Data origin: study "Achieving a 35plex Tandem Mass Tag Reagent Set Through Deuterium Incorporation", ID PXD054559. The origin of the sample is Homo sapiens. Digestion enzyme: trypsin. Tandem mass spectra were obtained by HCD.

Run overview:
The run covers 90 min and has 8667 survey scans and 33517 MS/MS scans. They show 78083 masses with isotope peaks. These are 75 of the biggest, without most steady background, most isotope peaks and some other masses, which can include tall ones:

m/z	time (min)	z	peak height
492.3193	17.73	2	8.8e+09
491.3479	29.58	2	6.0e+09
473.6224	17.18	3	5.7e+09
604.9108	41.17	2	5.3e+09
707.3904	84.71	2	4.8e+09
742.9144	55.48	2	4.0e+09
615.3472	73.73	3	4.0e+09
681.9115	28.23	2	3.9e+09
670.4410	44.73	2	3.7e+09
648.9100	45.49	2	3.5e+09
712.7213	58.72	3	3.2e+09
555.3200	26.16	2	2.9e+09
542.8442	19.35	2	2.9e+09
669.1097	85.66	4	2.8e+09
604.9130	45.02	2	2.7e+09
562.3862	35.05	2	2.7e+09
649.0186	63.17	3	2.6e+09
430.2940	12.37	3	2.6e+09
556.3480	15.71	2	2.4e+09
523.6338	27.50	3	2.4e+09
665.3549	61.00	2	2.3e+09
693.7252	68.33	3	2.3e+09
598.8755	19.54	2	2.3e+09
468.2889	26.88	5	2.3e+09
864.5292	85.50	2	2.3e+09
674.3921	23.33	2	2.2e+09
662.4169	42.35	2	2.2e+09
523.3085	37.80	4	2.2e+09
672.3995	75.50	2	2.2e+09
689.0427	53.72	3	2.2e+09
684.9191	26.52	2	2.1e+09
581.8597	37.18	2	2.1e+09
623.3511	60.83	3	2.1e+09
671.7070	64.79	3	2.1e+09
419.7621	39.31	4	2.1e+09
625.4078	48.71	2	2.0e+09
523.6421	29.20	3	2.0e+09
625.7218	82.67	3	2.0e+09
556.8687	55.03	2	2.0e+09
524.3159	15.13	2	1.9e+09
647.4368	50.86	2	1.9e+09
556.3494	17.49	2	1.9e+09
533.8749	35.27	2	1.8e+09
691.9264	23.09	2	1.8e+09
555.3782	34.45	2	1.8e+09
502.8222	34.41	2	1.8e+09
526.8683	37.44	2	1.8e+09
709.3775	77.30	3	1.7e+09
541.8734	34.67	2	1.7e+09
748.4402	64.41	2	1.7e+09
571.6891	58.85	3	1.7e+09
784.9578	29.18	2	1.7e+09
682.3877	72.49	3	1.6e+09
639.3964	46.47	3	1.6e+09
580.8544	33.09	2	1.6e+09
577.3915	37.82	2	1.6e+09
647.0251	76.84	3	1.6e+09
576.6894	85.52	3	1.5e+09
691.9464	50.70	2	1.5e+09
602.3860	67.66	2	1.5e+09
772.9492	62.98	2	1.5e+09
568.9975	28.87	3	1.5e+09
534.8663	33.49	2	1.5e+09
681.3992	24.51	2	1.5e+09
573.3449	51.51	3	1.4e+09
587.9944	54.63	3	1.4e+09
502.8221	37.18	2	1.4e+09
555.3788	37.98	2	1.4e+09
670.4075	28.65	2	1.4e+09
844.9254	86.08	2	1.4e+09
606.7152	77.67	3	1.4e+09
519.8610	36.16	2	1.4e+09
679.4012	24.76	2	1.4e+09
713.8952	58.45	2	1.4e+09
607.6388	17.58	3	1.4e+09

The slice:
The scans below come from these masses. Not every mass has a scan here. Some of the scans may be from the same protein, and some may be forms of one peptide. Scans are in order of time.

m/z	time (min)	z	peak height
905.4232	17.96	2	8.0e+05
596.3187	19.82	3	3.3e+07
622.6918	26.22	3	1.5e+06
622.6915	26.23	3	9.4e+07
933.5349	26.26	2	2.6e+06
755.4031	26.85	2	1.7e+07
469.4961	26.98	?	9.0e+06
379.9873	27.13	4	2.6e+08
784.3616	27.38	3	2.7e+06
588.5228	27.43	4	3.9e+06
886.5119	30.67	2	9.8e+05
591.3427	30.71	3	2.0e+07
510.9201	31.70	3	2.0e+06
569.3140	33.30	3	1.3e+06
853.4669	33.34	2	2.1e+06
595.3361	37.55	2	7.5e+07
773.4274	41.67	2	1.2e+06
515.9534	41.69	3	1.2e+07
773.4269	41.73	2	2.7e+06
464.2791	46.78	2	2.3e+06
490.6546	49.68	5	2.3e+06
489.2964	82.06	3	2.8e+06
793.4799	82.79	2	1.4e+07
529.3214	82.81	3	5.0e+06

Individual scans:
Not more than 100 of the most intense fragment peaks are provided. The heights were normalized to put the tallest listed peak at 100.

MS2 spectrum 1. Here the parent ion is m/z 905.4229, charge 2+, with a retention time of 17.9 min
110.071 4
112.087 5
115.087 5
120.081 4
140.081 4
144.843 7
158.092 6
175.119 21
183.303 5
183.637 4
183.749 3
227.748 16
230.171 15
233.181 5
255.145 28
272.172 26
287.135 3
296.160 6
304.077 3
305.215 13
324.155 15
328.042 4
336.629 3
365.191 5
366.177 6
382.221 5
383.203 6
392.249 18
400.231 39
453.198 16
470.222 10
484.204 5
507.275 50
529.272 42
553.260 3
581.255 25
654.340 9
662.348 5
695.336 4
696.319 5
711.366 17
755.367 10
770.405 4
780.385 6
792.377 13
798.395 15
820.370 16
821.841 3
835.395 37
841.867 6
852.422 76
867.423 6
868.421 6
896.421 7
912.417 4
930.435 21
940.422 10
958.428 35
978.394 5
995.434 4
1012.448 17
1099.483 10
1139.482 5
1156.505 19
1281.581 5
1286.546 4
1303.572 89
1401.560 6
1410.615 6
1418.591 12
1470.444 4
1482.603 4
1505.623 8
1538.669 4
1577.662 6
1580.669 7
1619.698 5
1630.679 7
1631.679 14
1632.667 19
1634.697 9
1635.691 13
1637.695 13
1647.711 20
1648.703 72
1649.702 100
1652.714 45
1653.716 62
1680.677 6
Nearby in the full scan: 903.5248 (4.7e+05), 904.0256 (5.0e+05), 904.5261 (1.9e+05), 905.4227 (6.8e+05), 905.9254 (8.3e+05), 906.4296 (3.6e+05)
ID: (+304.21)-SDFGSC(+57.02)PPEEQPR
Probability correct: 99%
From: Esterase OVCA2 (OVCA2, Q8WZ82)
Peaks accounted for:
- 112.087: imm(R-NH3)
- 120.081: imm(F)
- 158.092: y1-NH3
- 175.119: y1
- 255.145: y2-NH3
- 272.172: y2
- 305.215: intact tag
- 324.155: int. PPE
- 382.221: y3-H2O
- 383.203: y3-NH3
- 392.249: b1
- 400.231: y3
- 453.198: int. PPEE
- 484.204: int. PEEQ
- 507.275: b2
- 529.272: y4
- 581.255: int. PPEEQ
- 654.340: b3
- 711.366: b4
- 755.367: y6
- 770.405: a5
- 780.385: b5-H2O
- 798.395: b5
- 835.395: y7-NH3
- 852.422: y7
- 896.421: precursor-H2O^2
- 930.435: a6
- 940.422: b6-H2O
- 958.428: b6
- 995.434: y8-NH3
- 1012.448: y8
- 1099.483: y9
- 1139.482: y10-NH3
- 1156.505: y10
- 1281.581: b9
- 1286.546: y11-NH3
- 1303.572: y11
- 1401.560: y12-NH3
- 1410.615: b10
- 1418.591: y12
- 1538.669: b11

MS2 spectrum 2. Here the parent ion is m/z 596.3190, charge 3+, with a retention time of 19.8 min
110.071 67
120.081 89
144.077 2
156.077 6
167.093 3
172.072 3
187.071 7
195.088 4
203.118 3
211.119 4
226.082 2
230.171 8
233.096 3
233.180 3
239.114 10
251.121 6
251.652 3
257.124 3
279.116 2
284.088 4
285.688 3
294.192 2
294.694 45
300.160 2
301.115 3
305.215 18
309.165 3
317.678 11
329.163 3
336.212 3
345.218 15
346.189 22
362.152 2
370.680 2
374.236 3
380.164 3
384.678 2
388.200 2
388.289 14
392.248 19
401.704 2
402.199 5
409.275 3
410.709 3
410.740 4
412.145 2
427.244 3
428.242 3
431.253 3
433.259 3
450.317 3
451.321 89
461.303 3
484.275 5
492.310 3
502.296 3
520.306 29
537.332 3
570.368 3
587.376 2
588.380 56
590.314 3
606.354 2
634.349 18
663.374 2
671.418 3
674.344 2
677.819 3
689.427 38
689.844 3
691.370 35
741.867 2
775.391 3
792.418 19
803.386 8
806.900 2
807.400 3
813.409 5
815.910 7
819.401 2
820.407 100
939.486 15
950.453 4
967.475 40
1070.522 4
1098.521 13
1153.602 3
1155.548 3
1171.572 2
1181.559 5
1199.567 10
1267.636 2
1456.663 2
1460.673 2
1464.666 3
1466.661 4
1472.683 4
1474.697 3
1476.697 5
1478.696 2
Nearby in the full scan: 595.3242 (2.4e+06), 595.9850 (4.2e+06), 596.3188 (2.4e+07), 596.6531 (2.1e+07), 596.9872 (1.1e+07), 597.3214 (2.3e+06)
ID: (+304.21)-SQNGEFMTHK(+304.21)
Probability correct: 99%
From: Caldesmon (CALD1, Q05682)
Peaks accounted for:
- 110.071: imm(H)
- 120.081: imm(F)
- 144.077: int. NG-CO
- 172.072: int. NG
- 187.071: int. GE
- 211.119: int. TH-CO
- 233.096: int. MT
- 239.114: int. TH
- 251.121: int. FM-CO
- 279.116: int. FM
- 294.694: y2^2
- 301.115: int. NGE
- 305.215: intact tag
- 336.212: y3-H2O^2
- 345.218: y3^2
- 362.152: int. FMT-H2O
- 380.164: int. FMT
- 392.248: b1
- 410.740: y4^2
- 451.321: y1
- 484.275: y5^2
- 492.310: a2
- 502.296: b2-H2O
- 520.306: b2
- 570.368: y2-H2O
- 588.380: y2
- 590.314: precursor-H2O^3
- 606.354: a3
- 634.349: b3
- 663.374: a4
- 671.418: y3-H2O
- 674.344: b4-NH3
- 689.427: y3
- 689.844: y9-NH3^2
- 691.370: b4
- 792.418: a5
- 803.386: b5-NH3
- 820.407: b5
- 939.486: a6
- 950.453: b6-NH3
- 967.475: b6
- 1070.522: a7
- 1098.521: b7
- 1153.602: y7
- 1171.572: a8
- 1181.559: b8-H2O
- 1199.567: b8
- 1267.636: y8

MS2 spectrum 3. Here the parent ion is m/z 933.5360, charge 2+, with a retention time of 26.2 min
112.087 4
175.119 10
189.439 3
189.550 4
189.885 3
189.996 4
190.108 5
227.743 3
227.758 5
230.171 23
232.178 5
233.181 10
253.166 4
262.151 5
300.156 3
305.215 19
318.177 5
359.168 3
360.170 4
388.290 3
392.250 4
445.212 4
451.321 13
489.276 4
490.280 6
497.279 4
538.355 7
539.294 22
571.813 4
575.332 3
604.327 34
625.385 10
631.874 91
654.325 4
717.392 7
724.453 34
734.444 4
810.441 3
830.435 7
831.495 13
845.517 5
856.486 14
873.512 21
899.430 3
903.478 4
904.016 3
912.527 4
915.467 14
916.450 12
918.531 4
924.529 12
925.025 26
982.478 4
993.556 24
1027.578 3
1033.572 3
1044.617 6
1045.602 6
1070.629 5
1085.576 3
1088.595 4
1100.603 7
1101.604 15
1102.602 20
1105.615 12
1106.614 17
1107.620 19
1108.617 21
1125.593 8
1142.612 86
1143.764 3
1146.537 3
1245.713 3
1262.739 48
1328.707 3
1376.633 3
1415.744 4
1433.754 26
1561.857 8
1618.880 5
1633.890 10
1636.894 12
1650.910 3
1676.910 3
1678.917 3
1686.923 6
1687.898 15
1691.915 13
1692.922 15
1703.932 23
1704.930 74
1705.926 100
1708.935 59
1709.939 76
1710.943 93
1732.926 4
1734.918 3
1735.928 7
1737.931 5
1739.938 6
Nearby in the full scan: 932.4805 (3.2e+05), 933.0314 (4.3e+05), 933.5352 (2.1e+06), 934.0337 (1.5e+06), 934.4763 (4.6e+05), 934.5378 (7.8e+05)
ID: (+304.21)-PSDLRPGDVSSK(+304.21)
Probability correct: 99%
From: Caldesmon (CALD1, Q05682)
Peaks accounted for:
- 112.087: imm(R-NH3)
- 305.215: intact tag
- 451.321: y1
- 497.279: y7^2
- 538.355: y2
- 571.813: b8^2
- 575.332: y8^2
- 604.327: b3
- 625.385: y3
- 631.874: y9^2
- 724.453: y4
- 845.517: a5
- 856.486: b5-NH3
- 873.512: b5
- 924.529: precursor-H2O^2
- 925.025: precursor-NH3^2
- 993.556: y7
- 1027.578: b7
- 1125.593: b8-NH3
- 1142.612: b8
- 1245.713: y9-NH3
- 1262.739: y9
- 1328.707: b10
- 1415.744: b11

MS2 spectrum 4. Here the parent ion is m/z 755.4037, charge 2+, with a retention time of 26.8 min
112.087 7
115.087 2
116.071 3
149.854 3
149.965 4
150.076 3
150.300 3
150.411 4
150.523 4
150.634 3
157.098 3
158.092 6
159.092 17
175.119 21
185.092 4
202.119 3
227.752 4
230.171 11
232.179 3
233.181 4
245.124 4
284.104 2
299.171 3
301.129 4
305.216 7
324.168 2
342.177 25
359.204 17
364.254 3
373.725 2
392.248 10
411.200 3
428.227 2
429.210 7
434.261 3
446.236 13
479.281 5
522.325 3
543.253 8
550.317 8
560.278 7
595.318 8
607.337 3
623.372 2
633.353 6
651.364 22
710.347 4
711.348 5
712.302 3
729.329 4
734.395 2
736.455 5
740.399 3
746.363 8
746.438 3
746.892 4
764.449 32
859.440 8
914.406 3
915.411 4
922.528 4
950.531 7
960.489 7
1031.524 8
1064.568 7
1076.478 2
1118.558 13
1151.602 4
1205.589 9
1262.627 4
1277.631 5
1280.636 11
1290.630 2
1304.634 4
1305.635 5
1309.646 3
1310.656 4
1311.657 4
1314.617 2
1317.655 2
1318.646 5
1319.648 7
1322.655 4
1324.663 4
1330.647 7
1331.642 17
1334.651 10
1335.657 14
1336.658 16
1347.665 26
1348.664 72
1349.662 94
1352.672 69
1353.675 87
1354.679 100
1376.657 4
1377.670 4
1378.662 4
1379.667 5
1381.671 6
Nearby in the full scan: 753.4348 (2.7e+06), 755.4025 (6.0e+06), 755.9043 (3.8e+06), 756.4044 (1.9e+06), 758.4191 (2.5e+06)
ID: (+304.21)-SSATLWNSPSR
Probability correct: 99%
From: MAP7 domain-containing protein 1 (MAP7D1, Q3KQU3)
Peaks accounted for:
- 112.087: imm(R-NH3)
- 158.092: y1-NH3
- 159.092: imm(W)
- 175.119: y1
- 245.124: y2-NH3
- 305.216: intact tag
- 342.177: y3-NH3
- 359.204: y3
- 364.254: a1
- 392.248: b1
- 428.227: y4-H2O
- 429.210: y4-NH3
- 446.236: y4
- 479.281: b2
- 522.325: a3
- 543.253: y5-NH3
- 550.317: b3
- 560.278: y5
- 623.372: a4
- 633.353: b4-H2O
- 651.364: b4
- 729.329: y6-NH3
- 736.455: a5
- 746.363: y6
- 746.438: b5-H2O
- 746.892: precursor-NH3^2
- 764.449: b5
- 859.440: y7
- 922.528: a6
- 950.531: b6
- 960.489: y8
- 1031.524: y9
- 1064.568: b7
- 1118.558: y10
- 1151.602: b8

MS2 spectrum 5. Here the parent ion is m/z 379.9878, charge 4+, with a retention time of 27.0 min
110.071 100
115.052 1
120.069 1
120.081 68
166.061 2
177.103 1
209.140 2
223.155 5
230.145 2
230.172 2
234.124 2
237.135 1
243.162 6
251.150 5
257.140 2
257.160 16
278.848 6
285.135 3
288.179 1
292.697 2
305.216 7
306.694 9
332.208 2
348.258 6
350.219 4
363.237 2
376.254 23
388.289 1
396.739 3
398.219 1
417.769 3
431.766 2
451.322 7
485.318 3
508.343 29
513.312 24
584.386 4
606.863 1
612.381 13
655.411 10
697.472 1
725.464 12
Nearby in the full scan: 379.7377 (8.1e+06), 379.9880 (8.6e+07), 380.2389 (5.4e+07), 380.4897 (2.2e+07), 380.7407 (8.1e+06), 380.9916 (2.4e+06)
ID: (+304.21)-AHVLHFGK(+304.21)
Probability correct: 99%
From: Mini-chromosome maintenance complex-binding protein (MCMBP, Q9BTE3)
Peaks accounted for:
- 110.071: imm(H)
- 120.081: imm(F)
- 209.140: int. HV-CO
- 223.155: int. LH-CO
- 237.135: int. HV
- 251.150: int. LH
- 257.140: int. HF-CO
- 257.160: b2^2
- 285.135: int. HF
- 288.179: b5^3
- 305.216: intact tag
- 306.694: b3^2
- 348.258: a1
- 350.219: int. HVL
- 363.237: b4^2
- 376.254: b1
- 396.739: y4^2
- 398.219: int. LHF
- 431.766: b5^2
- 451.322: y1
- 485.318: a2
- 508.343: y2
- 513.312: b2
- 584.386: a3
- 612.381: b3
- 655.411: y3
- 697.472: a4
- 725.464: b4

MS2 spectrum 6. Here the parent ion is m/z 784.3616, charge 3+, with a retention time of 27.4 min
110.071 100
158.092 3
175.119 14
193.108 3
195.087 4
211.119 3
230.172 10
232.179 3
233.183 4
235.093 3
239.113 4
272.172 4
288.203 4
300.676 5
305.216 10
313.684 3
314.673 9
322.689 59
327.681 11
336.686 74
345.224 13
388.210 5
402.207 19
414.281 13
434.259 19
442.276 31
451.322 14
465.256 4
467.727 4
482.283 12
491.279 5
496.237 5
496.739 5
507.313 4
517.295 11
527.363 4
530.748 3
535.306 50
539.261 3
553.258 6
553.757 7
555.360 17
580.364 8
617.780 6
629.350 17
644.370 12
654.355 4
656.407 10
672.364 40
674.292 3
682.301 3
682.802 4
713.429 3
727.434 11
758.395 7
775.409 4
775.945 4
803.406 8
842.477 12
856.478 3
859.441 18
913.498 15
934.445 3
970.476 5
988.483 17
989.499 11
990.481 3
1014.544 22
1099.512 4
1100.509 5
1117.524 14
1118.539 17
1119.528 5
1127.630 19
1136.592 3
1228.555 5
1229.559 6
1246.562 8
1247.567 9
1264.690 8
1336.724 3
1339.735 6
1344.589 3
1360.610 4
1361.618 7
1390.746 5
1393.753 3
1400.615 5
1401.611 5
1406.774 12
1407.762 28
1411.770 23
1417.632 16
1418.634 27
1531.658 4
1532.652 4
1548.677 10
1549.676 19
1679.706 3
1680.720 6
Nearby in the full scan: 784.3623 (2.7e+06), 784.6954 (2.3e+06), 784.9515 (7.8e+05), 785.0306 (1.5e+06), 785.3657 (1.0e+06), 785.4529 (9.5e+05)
ID: (+304.21)-ETHMMGNEEETEFHGLR
Probability correct: 99%
From: Ribosomal oxygenase 2 (RIOX2, Q8IUF8)
Peaks accounted for:
- 110.071: imm(H)
- 158.092: y1-NH3
- 175.119: y1
- 195.087: int. HG
- 211.119: int. TH-CO
- 239.113: int. TH
- 288.203: y2
- 305.216: intact tag
- 327.681: b3-H2O^2
- 336.686: b3^2
- 345.224: y3
- 402.207: b4^2
- 434.259: b1
- 465.256: y4-NH3
- 467.727: b5^2
- 482.283: y4
- 496.237: b6^2
- 496.739: b6^2 iso1
- 507.313: a2
- 517.295: b2-H2O
- 535.306: b2
- 553.258: b7^2
- 553.757: b7^2 iso1
- 617.780: b8^2
- 629.350: y5
- 644.370: a3
- 654.355: b3-H2O
- 672.364: b3
- 682.301: b9^2
- 682.802: b9^2 iso1
- 758.395: y6
- 775.409: a4
- 803.406: b4
- 859.441: y7
- 934.445: b5
- 970.476: y8-H2O
- 988.483: y8
- 1099.512: y9-H2O
- 1100.509: y9-NH3
- 1117.524: y9
- 1228.555: y10-H2O
- 1229.559: y10-H2O iso1
- 1246.562: y10
- 1247.567: y10 iso1
- 1360.610: y11
- 1400.615: y12-NH3
- 1401.611: y12-NH3 iso1
- 1417.632: y12
- 1418.634: y12 iso1
- 1531.658: y13-NH3
- 1532.652: y13-NH3 iso1
- 1548.677: y13
- 1679.706: y14

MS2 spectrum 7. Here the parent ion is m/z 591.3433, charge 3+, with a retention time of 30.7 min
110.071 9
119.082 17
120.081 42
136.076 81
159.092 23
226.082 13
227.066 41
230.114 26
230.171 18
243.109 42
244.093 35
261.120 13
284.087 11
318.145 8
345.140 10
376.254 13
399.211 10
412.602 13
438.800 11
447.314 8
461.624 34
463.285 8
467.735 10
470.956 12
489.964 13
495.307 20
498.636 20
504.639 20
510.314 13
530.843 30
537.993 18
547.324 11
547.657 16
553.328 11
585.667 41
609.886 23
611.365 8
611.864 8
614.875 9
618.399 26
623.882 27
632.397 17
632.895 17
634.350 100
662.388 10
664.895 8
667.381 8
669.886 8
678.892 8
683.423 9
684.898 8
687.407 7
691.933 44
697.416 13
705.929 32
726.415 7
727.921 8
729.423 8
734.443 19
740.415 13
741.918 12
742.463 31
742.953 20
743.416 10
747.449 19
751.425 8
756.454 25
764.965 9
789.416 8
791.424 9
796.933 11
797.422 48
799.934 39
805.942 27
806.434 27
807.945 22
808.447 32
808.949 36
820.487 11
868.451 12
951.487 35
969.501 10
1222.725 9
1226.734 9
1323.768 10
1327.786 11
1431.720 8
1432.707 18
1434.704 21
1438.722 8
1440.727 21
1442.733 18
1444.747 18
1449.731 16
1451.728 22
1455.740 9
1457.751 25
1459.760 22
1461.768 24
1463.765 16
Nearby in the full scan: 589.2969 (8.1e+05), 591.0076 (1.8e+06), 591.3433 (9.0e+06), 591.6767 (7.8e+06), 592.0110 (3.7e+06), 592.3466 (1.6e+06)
ID: (+304.21)-K(+304.21)RPSWFTQN
Probability correct: 95%
From: Large ribosomal subunit protein bL32m (MRPL32, Q9BYC8)
Peaks accounted for:
- 120.081: imm(F)
- 159.092: imm(W)
- 243.109: y2-H2O
- 244.093: y2-NH3
- 261.120: y2
- 345.140: y3-NH3
- 438.800: b2-NH3^2
- 447.314: b2^2
- 530.843: b4-NH3^2
- 585.667: precursor-NH3^3
- 623.882: b5-NH3^2
- 632.397: b5^2
- 632.895: b5^2 iso1
- 697.416: b6-NH3^2
- 705.929: b6^2
- 747.449: b7-H2O^2
- 756.454: b7^2
- 820.487: b8^2

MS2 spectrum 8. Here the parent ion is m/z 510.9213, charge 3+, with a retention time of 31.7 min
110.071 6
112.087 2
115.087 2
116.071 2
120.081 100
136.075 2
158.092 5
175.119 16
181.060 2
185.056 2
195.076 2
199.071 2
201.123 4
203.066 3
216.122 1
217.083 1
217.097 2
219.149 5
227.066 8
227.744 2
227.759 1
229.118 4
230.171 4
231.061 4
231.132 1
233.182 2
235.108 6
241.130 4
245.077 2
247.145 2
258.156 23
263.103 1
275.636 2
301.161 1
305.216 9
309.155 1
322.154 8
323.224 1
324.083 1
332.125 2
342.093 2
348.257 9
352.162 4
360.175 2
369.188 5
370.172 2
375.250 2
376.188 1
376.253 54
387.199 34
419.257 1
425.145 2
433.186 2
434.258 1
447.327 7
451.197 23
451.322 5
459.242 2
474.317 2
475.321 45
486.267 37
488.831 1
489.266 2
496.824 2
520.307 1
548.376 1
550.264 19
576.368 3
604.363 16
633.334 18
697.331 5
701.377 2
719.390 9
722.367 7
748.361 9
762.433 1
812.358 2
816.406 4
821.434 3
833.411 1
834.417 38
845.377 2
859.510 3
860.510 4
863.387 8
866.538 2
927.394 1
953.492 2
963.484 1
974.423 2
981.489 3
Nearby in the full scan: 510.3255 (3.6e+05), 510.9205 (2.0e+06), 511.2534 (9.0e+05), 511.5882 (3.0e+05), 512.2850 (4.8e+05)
ID: (+304.21)-AVEDDFVEM(+15.99)R
Probability correct: 99%
From: Mini-chromosome maintenance complex-binding protein (MCMBP, Q9BTE3)
Peaks accounted for:
- 112.087: imm(R-NH3)
- 120.081: imm(F)
- 158.092: y1-NH3
- 175.119: y1
- 201.123: int. VE-CO
- 203.066: int. DD-CO
- 217.083: int. ED-CO
- 217.097: y3-H2O^2
- 219.149: int. FV-CO
- 227.066: int. ED-H2O
- 229.118: int. VE
- 231.061: int. DD
- 235.108: int. DF-CO
- 245.077: int. ED
- 247.145: int. FV
- 258.156: y2-CH4SO
- 263.103: int. DF
- 275.636: y4^2
- 305.216: intact tag
- 322.154: y2
- 348.257: a1
- 376.188: int. FVE
- 376.253: b1
- 387.199: y3-CH4SO
- 433.186: y3-H2O
- 447.327: a2
- 451.197: y3
- 475.321: b2
- 486.267: y4-CH4SO
- 550.264: y4
- 576.368: a3
- 604.363: b3
- 633.334: y5-CH4SO
- 697.331: y5
- 701.377: b4-H2O
- 719.390: b4
- 748.361: y6-CH4SO
- 812.358: y6
- 816.406: b5-H2O
- 834.417: b5
- 863.387: y7-CH4SO
- 927.394: y7
- 953.492: a6
- 963.484: b6-H2O
- 981.489: b6

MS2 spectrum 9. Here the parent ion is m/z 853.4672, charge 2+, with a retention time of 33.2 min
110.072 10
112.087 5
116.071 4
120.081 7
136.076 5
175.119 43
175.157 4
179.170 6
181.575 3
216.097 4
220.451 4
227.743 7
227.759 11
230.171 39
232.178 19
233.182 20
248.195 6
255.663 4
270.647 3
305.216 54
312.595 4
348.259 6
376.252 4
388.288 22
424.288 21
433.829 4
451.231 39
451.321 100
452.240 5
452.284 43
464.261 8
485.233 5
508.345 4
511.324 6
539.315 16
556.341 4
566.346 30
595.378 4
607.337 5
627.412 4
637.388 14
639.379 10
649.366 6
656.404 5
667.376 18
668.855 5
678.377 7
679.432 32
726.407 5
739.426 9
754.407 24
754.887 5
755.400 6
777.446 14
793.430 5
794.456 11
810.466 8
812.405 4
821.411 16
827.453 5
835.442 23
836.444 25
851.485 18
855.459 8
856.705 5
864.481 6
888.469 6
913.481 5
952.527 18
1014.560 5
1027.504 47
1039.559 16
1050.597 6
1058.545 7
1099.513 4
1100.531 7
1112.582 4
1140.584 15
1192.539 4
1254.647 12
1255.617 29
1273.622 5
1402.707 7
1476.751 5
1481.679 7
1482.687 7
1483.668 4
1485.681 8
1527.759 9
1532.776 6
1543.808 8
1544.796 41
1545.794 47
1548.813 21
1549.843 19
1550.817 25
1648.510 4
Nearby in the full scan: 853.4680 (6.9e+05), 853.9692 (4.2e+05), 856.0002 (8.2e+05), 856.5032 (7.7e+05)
ID: (+304.21)-FSQSTGDIDK(+304.21)
Probability correct: 99%
From: Transcription initiation factor TFIID subunit 1 (TAF1, P21675)
Peaks accounted for:
- 120.081: imm(F)
- 305.216: intact tag
- 424.288: a1
- 451.321: y1
- 452.284: b1
- 511.324: a2
- 539.315: b2
- 566.346: y2
- 639.379: a3
- 649.366: b3-H2O
- 667.376: b3
- 679.432: y3
- 726.407: a4
- 754.407: b4
- 794.456: y4
- 851.485: y5
- 855.459: b5
- 952.527: y6
- 1027.504: b7
- 1039.559: y7
- 1140.584: b8
- 1254.647: y9
- 1255.617: b9

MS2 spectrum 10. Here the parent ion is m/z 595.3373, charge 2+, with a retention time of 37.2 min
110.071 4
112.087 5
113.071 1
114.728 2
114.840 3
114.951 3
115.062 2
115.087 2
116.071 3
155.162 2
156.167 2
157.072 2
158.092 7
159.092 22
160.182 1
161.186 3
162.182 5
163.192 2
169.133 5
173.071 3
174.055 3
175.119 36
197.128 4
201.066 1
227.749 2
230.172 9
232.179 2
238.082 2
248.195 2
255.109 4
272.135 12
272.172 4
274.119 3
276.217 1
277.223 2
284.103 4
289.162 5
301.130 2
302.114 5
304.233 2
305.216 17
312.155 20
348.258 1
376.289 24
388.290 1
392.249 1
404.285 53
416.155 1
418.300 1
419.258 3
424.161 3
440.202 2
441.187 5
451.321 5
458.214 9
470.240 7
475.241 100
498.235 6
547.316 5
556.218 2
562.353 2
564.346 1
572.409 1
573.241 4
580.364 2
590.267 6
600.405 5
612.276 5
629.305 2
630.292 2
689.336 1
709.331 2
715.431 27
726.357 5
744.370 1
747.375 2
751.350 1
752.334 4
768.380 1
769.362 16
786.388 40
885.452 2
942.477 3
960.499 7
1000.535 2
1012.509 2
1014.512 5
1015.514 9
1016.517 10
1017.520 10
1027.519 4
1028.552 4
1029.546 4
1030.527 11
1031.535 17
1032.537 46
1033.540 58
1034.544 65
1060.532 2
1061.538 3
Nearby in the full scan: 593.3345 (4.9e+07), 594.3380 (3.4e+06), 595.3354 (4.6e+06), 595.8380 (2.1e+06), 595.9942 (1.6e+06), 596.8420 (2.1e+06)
ID: (+304.21)-VPVDWNR
Probability correct: 99%
From: Plastin-2 (LCP1, P13796)
Peaks accounted for:
- 112.087: imm(R-NH3)
- 158.092: y1-NH3
- 159.092: imm(W)
- 169.133: int. PV-CO
- 175.119: y1
- 197.128: int. PV
- 272.135: y2-NH3
- 274.119: int. DW-CO
- 289.162: y2
- 301.130: int. WN
- 302.114: int. DW
- 305.216: intact tag
- 312.155: int. PVD
- 376.289: a1
- 404.285: b1
- 416.155: int. DWN
- 458.214: y3-NH3
- 475.241: y3
- 498.235: int. PVDW
- 572.409: a3
- 573.241: y4-NH3
- 590.267: y4
- 600.405: b3
- 612.276: int. PVDWN
- 689.336: y5
- 715.431: b4
- 768.380: y6-H2O
- 769.362: y6-NH3
- 786.388: y6

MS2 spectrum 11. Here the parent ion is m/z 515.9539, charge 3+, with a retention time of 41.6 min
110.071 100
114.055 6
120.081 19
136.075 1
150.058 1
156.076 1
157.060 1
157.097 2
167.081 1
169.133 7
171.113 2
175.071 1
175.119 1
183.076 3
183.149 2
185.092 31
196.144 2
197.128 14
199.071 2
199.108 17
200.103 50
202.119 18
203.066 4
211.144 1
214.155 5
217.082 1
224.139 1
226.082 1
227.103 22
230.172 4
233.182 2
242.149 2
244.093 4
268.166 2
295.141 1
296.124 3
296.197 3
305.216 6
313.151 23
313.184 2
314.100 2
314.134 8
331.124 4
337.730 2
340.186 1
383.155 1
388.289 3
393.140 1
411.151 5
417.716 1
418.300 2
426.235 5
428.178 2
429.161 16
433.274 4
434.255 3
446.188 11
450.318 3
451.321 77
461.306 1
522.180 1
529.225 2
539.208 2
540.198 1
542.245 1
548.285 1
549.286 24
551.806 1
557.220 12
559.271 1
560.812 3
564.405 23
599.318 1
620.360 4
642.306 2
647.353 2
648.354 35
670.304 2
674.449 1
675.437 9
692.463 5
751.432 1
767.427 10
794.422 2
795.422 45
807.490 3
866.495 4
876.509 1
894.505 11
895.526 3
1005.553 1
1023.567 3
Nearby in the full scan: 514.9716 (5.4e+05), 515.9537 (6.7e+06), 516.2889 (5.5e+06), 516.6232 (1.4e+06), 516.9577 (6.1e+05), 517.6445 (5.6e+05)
ID: (+42.01)-AAQIPESDQIK(+304.21)
Probability correct: 99%
From: Mitochondrial import inner membrane translocase subunit Tim9 (TIMM9, Q9Y5J7)
Peaks accounted for:
- 114.055: b1
- 157.097: a2
- 167.081: b2-H2O
- 185.092: b2
- 295.141: b3-H2O
- 296.124: b3-NH3
- 305.216: intact tag
- 313.151: b3
- 313.184: int. AQI
- 314.134: int. PES
- 331.124: int. SDQ
- 340.186: int. IPE
- 426.235: b4
- 429.161: int. PESD
- 451.321: y1
- 551.806: y7-H2O^2
- 557.220: int. PESDQ
- 560.812: y7^2
- 564.405: y2
- 670.304: int. PESDQI
- 674.449: y3-H2O
- 675.437: y3-NH3
- 692.463: y3
- 807.490: y4
- 876.509: y5-H2O
- 1005.553: y6-H2O
- 1023.567: y6

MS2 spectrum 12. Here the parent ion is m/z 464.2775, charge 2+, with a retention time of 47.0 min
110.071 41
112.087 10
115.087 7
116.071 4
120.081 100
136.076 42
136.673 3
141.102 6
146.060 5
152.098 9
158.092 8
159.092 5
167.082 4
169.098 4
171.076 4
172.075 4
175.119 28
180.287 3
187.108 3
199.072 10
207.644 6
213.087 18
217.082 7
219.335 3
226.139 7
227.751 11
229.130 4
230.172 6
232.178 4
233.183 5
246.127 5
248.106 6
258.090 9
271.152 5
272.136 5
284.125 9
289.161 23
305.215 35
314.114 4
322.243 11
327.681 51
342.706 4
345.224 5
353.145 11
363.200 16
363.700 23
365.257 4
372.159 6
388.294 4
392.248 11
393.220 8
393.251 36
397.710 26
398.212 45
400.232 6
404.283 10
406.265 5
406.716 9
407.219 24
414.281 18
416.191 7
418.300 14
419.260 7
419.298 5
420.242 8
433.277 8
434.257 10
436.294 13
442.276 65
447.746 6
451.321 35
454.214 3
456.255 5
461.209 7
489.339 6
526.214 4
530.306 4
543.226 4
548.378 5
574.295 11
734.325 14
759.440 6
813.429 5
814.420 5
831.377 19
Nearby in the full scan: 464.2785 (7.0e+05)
ID: unassigned

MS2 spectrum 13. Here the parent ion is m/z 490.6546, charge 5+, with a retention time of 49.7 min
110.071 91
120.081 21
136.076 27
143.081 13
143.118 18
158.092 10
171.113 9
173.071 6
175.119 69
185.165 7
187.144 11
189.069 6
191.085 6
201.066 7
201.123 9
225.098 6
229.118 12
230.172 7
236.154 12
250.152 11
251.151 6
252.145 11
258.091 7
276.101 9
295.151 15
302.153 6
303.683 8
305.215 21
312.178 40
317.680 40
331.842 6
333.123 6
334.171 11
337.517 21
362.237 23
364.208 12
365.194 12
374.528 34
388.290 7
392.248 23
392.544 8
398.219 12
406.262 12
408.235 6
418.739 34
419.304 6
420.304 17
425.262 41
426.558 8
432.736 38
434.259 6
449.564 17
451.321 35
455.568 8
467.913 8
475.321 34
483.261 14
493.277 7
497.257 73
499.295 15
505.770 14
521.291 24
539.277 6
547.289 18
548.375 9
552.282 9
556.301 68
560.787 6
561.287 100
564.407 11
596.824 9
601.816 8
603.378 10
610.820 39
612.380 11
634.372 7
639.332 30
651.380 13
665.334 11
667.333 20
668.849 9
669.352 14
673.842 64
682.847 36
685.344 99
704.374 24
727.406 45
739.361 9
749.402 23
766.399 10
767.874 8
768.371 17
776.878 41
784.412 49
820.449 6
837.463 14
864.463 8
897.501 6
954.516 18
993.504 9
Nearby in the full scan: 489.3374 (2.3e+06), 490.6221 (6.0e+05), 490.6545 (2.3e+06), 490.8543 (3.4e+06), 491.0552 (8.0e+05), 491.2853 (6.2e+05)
ID: (+304.21)-GHLDHEQVGSMGLVEMLHR
Probability correct: 99%
From: WD repeat domain phosphoinositide-interacting protein 4 (WDR45, Q9Y484)
Peaks accounted for:
- 110.071: imm(H)
- 143.118: int. GL-CO
- 158.092: y1-NH3
- 171.113: int. GL
- 175.119: y1
- 189.069: int. MG
- 229.118: y5^3
- 250.152: b2^2
- 251.151: int. HL
- 258.091: int. GSM-H2O
- 276.101: int. GSM
- 295.151: y2-NH3
- 302.153: int. MGL
- 305.215: intact tag
- 312.178: y2
- 331.842: b6^3
- 333.123: int. GSMG
- 334.171: y5-H2O^2
- 362.237: b1
- 364.208: b4^2
- 374.528: b7^3
- 408.235: y3-NH3
- 425.262: y3
- 426.558: b9^3
- 432.736: b5^2
- 455.568: b10^3
- 497.257: b6^2
- 499.295: b2
- 539.277: y4-NH3
- 552.282: b7-H2O^2
- 556.301: y4
- 561.287: b7^2
- 601.816: b8-H2O^2
- 610.820: b8^2
- 612.380: b3
- 639.332: b9^2
- 667.333: y5-H2O
- 673.842: b10-H2O^2
- 682.847: b10^2
- 685.344: y5
- 727.406: b4
- 739.361: b11-H2O^2
- 766.399: y6-H2O
- 767.874: b12-H2O^2
- 768.371: b12-NH3^2
- 776.878: b12^2
- 784.412: y6
- 864.463: b5
- 897.501: y7
- 954.516: y8
- 993.504: b6

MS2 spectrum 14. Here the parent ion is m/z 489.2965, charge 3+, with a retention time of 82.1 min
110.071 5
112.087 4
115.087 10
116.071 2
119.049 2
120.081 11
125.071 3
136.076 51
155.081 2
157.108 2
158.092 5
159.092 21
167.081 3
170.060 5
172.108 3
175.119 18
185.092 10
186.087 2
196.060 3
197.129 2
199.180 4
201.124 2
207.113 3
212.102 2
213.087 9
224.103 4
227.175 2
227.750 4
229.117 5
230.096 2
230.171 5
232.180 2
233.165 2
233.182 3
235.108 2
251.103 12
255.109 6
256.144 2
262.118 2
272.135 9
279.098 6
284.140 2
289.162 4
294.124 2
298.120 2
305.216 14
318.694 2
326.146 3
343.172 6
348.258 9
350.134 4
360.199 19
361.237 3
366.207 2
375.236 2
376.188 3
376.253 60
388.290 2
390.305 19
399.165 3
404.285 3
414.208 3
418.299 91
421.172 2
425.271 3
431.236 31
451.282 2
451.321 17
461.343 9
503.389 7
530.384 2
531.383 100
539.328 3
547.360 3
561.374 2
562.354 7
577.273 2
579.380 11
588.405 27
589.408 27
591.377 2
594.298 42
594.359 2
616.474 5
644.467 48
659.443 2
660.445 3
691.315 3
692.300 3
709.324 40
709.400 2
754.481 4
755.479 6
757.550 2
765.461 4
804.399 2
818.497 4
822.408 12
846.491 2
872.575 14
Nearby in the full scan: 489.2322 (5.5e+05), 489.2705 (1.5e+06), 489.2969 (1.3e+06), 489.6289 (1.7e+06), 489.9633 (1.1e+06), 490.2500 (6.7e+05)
ID: (+304.21)-LLLLDYAANR
Probability correct: 99%
From: Plexin-A1 (PLXNA1, Q9UIW2)
Peaks accounted for:
- 112.087: imm(R-NH3)
- 136.076: imm(Y)
- 157.108: y1-H2O
- 158.092: y1-NH3
- 175.119: y1
- 186.087: int. AN
- 199.180: int. LL-CO
- 201.124: int. LD-CO
- 207.113: int. YA-CO
- 227.175: int. LL
- 229.117: int. LD
- 235.108: int. YA
- 251.103: int. DY-CO
- 272.135: y2-NH3
- 279.098: int. DY
- 289.162: y2
- 305.216: intact tag
- 343.172: y3-NH3
- 350.134: int. DYA
- 360.199: y3
- 390.305: a1
- 414.208: y4-NH3
- 418.299: b1
- 421.172: int. DYAA
- 431.236: y4
- 503.389: a2
- 531.383: b2
- 577.273: y5-NH3
- 594.298: y5
- 616.474: a3
- 644.467: b3
- 691.315: y6-H2O
- 692.300: y6-NH3
- 709.324: y6
- 757.550: b4
- 804.399: y7-H2O
- 822.408: y7
- 872.575: b5

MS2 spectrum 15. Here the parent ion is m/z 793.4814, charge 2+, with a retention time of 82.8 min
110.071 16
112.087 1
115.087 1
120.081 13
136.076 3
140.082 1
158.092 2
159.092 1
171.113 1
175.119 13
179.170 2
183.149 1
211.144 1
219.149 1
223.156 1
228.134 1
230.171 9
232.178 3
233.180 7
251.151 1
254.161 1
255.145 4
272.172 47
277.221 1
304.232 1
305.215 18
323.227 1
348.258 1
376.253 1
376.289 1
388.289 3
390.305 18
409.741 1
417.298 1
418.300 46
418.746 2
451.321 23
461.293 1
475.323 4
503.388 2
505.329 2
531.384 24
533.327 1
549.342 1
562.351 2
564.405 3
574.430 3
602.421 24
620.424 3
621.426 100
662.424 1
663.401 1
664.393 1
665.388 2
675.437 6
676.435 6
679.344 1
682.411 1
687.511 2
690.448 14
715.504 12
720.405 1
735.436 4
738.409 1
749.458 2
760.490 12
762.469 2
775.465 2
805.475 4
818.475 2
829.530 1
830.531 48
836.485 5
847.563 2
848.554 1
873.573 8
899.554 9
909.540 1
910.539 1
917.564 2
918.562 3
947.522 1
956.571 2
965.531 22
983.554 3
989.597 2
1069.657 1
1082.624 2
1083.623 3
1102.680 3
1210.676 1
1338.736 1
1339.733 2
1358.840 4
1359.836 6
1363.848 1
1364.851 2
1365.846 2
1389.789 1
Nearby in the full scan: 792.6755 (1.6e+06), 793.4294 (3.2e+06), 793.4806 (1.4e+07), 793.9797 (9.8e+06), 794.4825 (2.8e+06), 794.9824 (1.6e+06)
ID: (+304.21)-ILSM(+15.99)AEGIK(+304.21)
Probability correct: 95%
From: CDKN2A-interacting protein (CDKN2AIP, Q9NXV6)
Peaks accounted for:
- 305.215: intact tag
- 390.305: a1
- 418.300: b1
- 451.321: y1
- 503.388: a2
- 531.384: b2
- 564.405: y2
- 621.426: y3
- 818.475: b5-H2O
- 836.485: b5
- 947.522: b6-H2O
- 965.531: b6

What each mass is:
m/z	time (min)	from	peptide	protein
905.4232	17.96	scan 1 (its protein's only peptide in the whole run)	(+304.21)-SDFGSC(+57.02)PPEEQPR	OVCA2 (rests on one peptide)
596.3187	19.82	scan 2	(+304.21)-SQNGEFMTHK(+304.21)	CALD1
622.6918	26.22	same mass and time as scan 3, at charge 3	(+304.21)-PSDLRPGDVSSK(+304.21)	CALD1
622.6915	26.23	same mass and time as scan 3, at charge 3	(+304.21)-PSDLRPGDVSSK(+304.21)	CALD1
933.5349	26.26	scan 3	(+304.21)-PSDLRPGDVSSK(+304.21)	CALD1
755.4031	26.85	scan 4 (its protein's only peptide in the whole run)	(+304.21)-SSATLWNSPSR	MAP7D1 (rests on one peptide)
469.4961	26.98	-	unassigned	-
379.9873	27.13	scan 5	(+304.21)-AHVLHFGK(+304.21)	MCMBP
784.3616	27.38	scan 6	(+304.21)-ETHMMGNEEETEFHGLR	RIOX2
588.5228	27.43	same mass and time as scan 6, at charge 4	(+304.21)-ETHMMGNEEETEFHGLR	RIOX2
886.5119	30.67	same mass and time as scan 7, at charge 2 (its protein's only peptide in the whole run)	(+304.21)-K(+304.21)RPSWFTQN	MRPL32 (rests on one peptide)
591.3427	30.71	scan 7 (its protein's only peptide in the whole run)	(+304.21)-K(+304.21)RPSWFTQN	MRPL32 (rests on one peptide)
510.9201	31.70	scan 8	(+304.21)-AVEDDFVEM(+15.99)R	MCMBP
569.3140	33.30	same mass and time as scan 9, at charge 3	(+304.21)-FSQSTGDIDK(+304.21)	TAF1
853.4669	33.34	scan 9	(+304.21)-FSQSTGDIDK(+304.21)	TAF1
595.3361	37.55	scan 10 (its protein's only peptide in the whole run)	(+304.21)-VPVDWNR	LCP1 (rests on one peptide)
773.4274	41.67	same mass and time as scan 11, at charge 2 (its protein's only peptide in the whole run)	(+42.01)-AAQIPESDQIK(+304.21)	TIMM9 (rests on one peptide)
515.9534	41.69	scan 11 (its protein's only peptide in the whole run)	(+42.01)-AAQIPESDQIK(+304.21)	TIMM9 (rests on one peptide)
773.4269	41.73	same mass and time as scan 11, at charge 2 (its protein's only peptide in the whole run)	(+42.01)-AAQIPESDQIK(+304.21)	TIMM9 (rests on one peptide)
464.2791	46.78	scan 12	unassigned	-
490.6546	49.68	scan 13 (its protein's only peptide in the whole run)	(+304.21)-GHLDHEQVGSMGLVEMLHR	WDR45 (rests on one peptide)
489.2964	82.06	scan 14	(+304.21)-LLLLDYAANR	PLXNA1
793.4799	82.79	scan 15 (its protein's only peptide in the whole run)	(+304.21)-ILSM(+15.99)AEGIK(+304.21)	CDKN2AIP (rests on one peptide)
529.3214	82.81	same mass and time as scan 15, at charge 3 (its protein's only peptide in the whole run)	(+304.21)-ILSM(+15.99)AEGIK(+304.21)	CDKN2AIP (rests on one peptide)

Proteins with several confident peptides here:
- Scans 2 and 3: 2 peptides of Caldesmon (CALD1, Q05682). These scans cover residues 493-502 and 764-775 of its 793 residues.
- Scans 5 and 8: 2 peptides of Mini-chromosome maintenance complex-binding protein (MCMBP, Q9BTE3). These scans cover residues 94-101 and 572-581 of its 642 residues.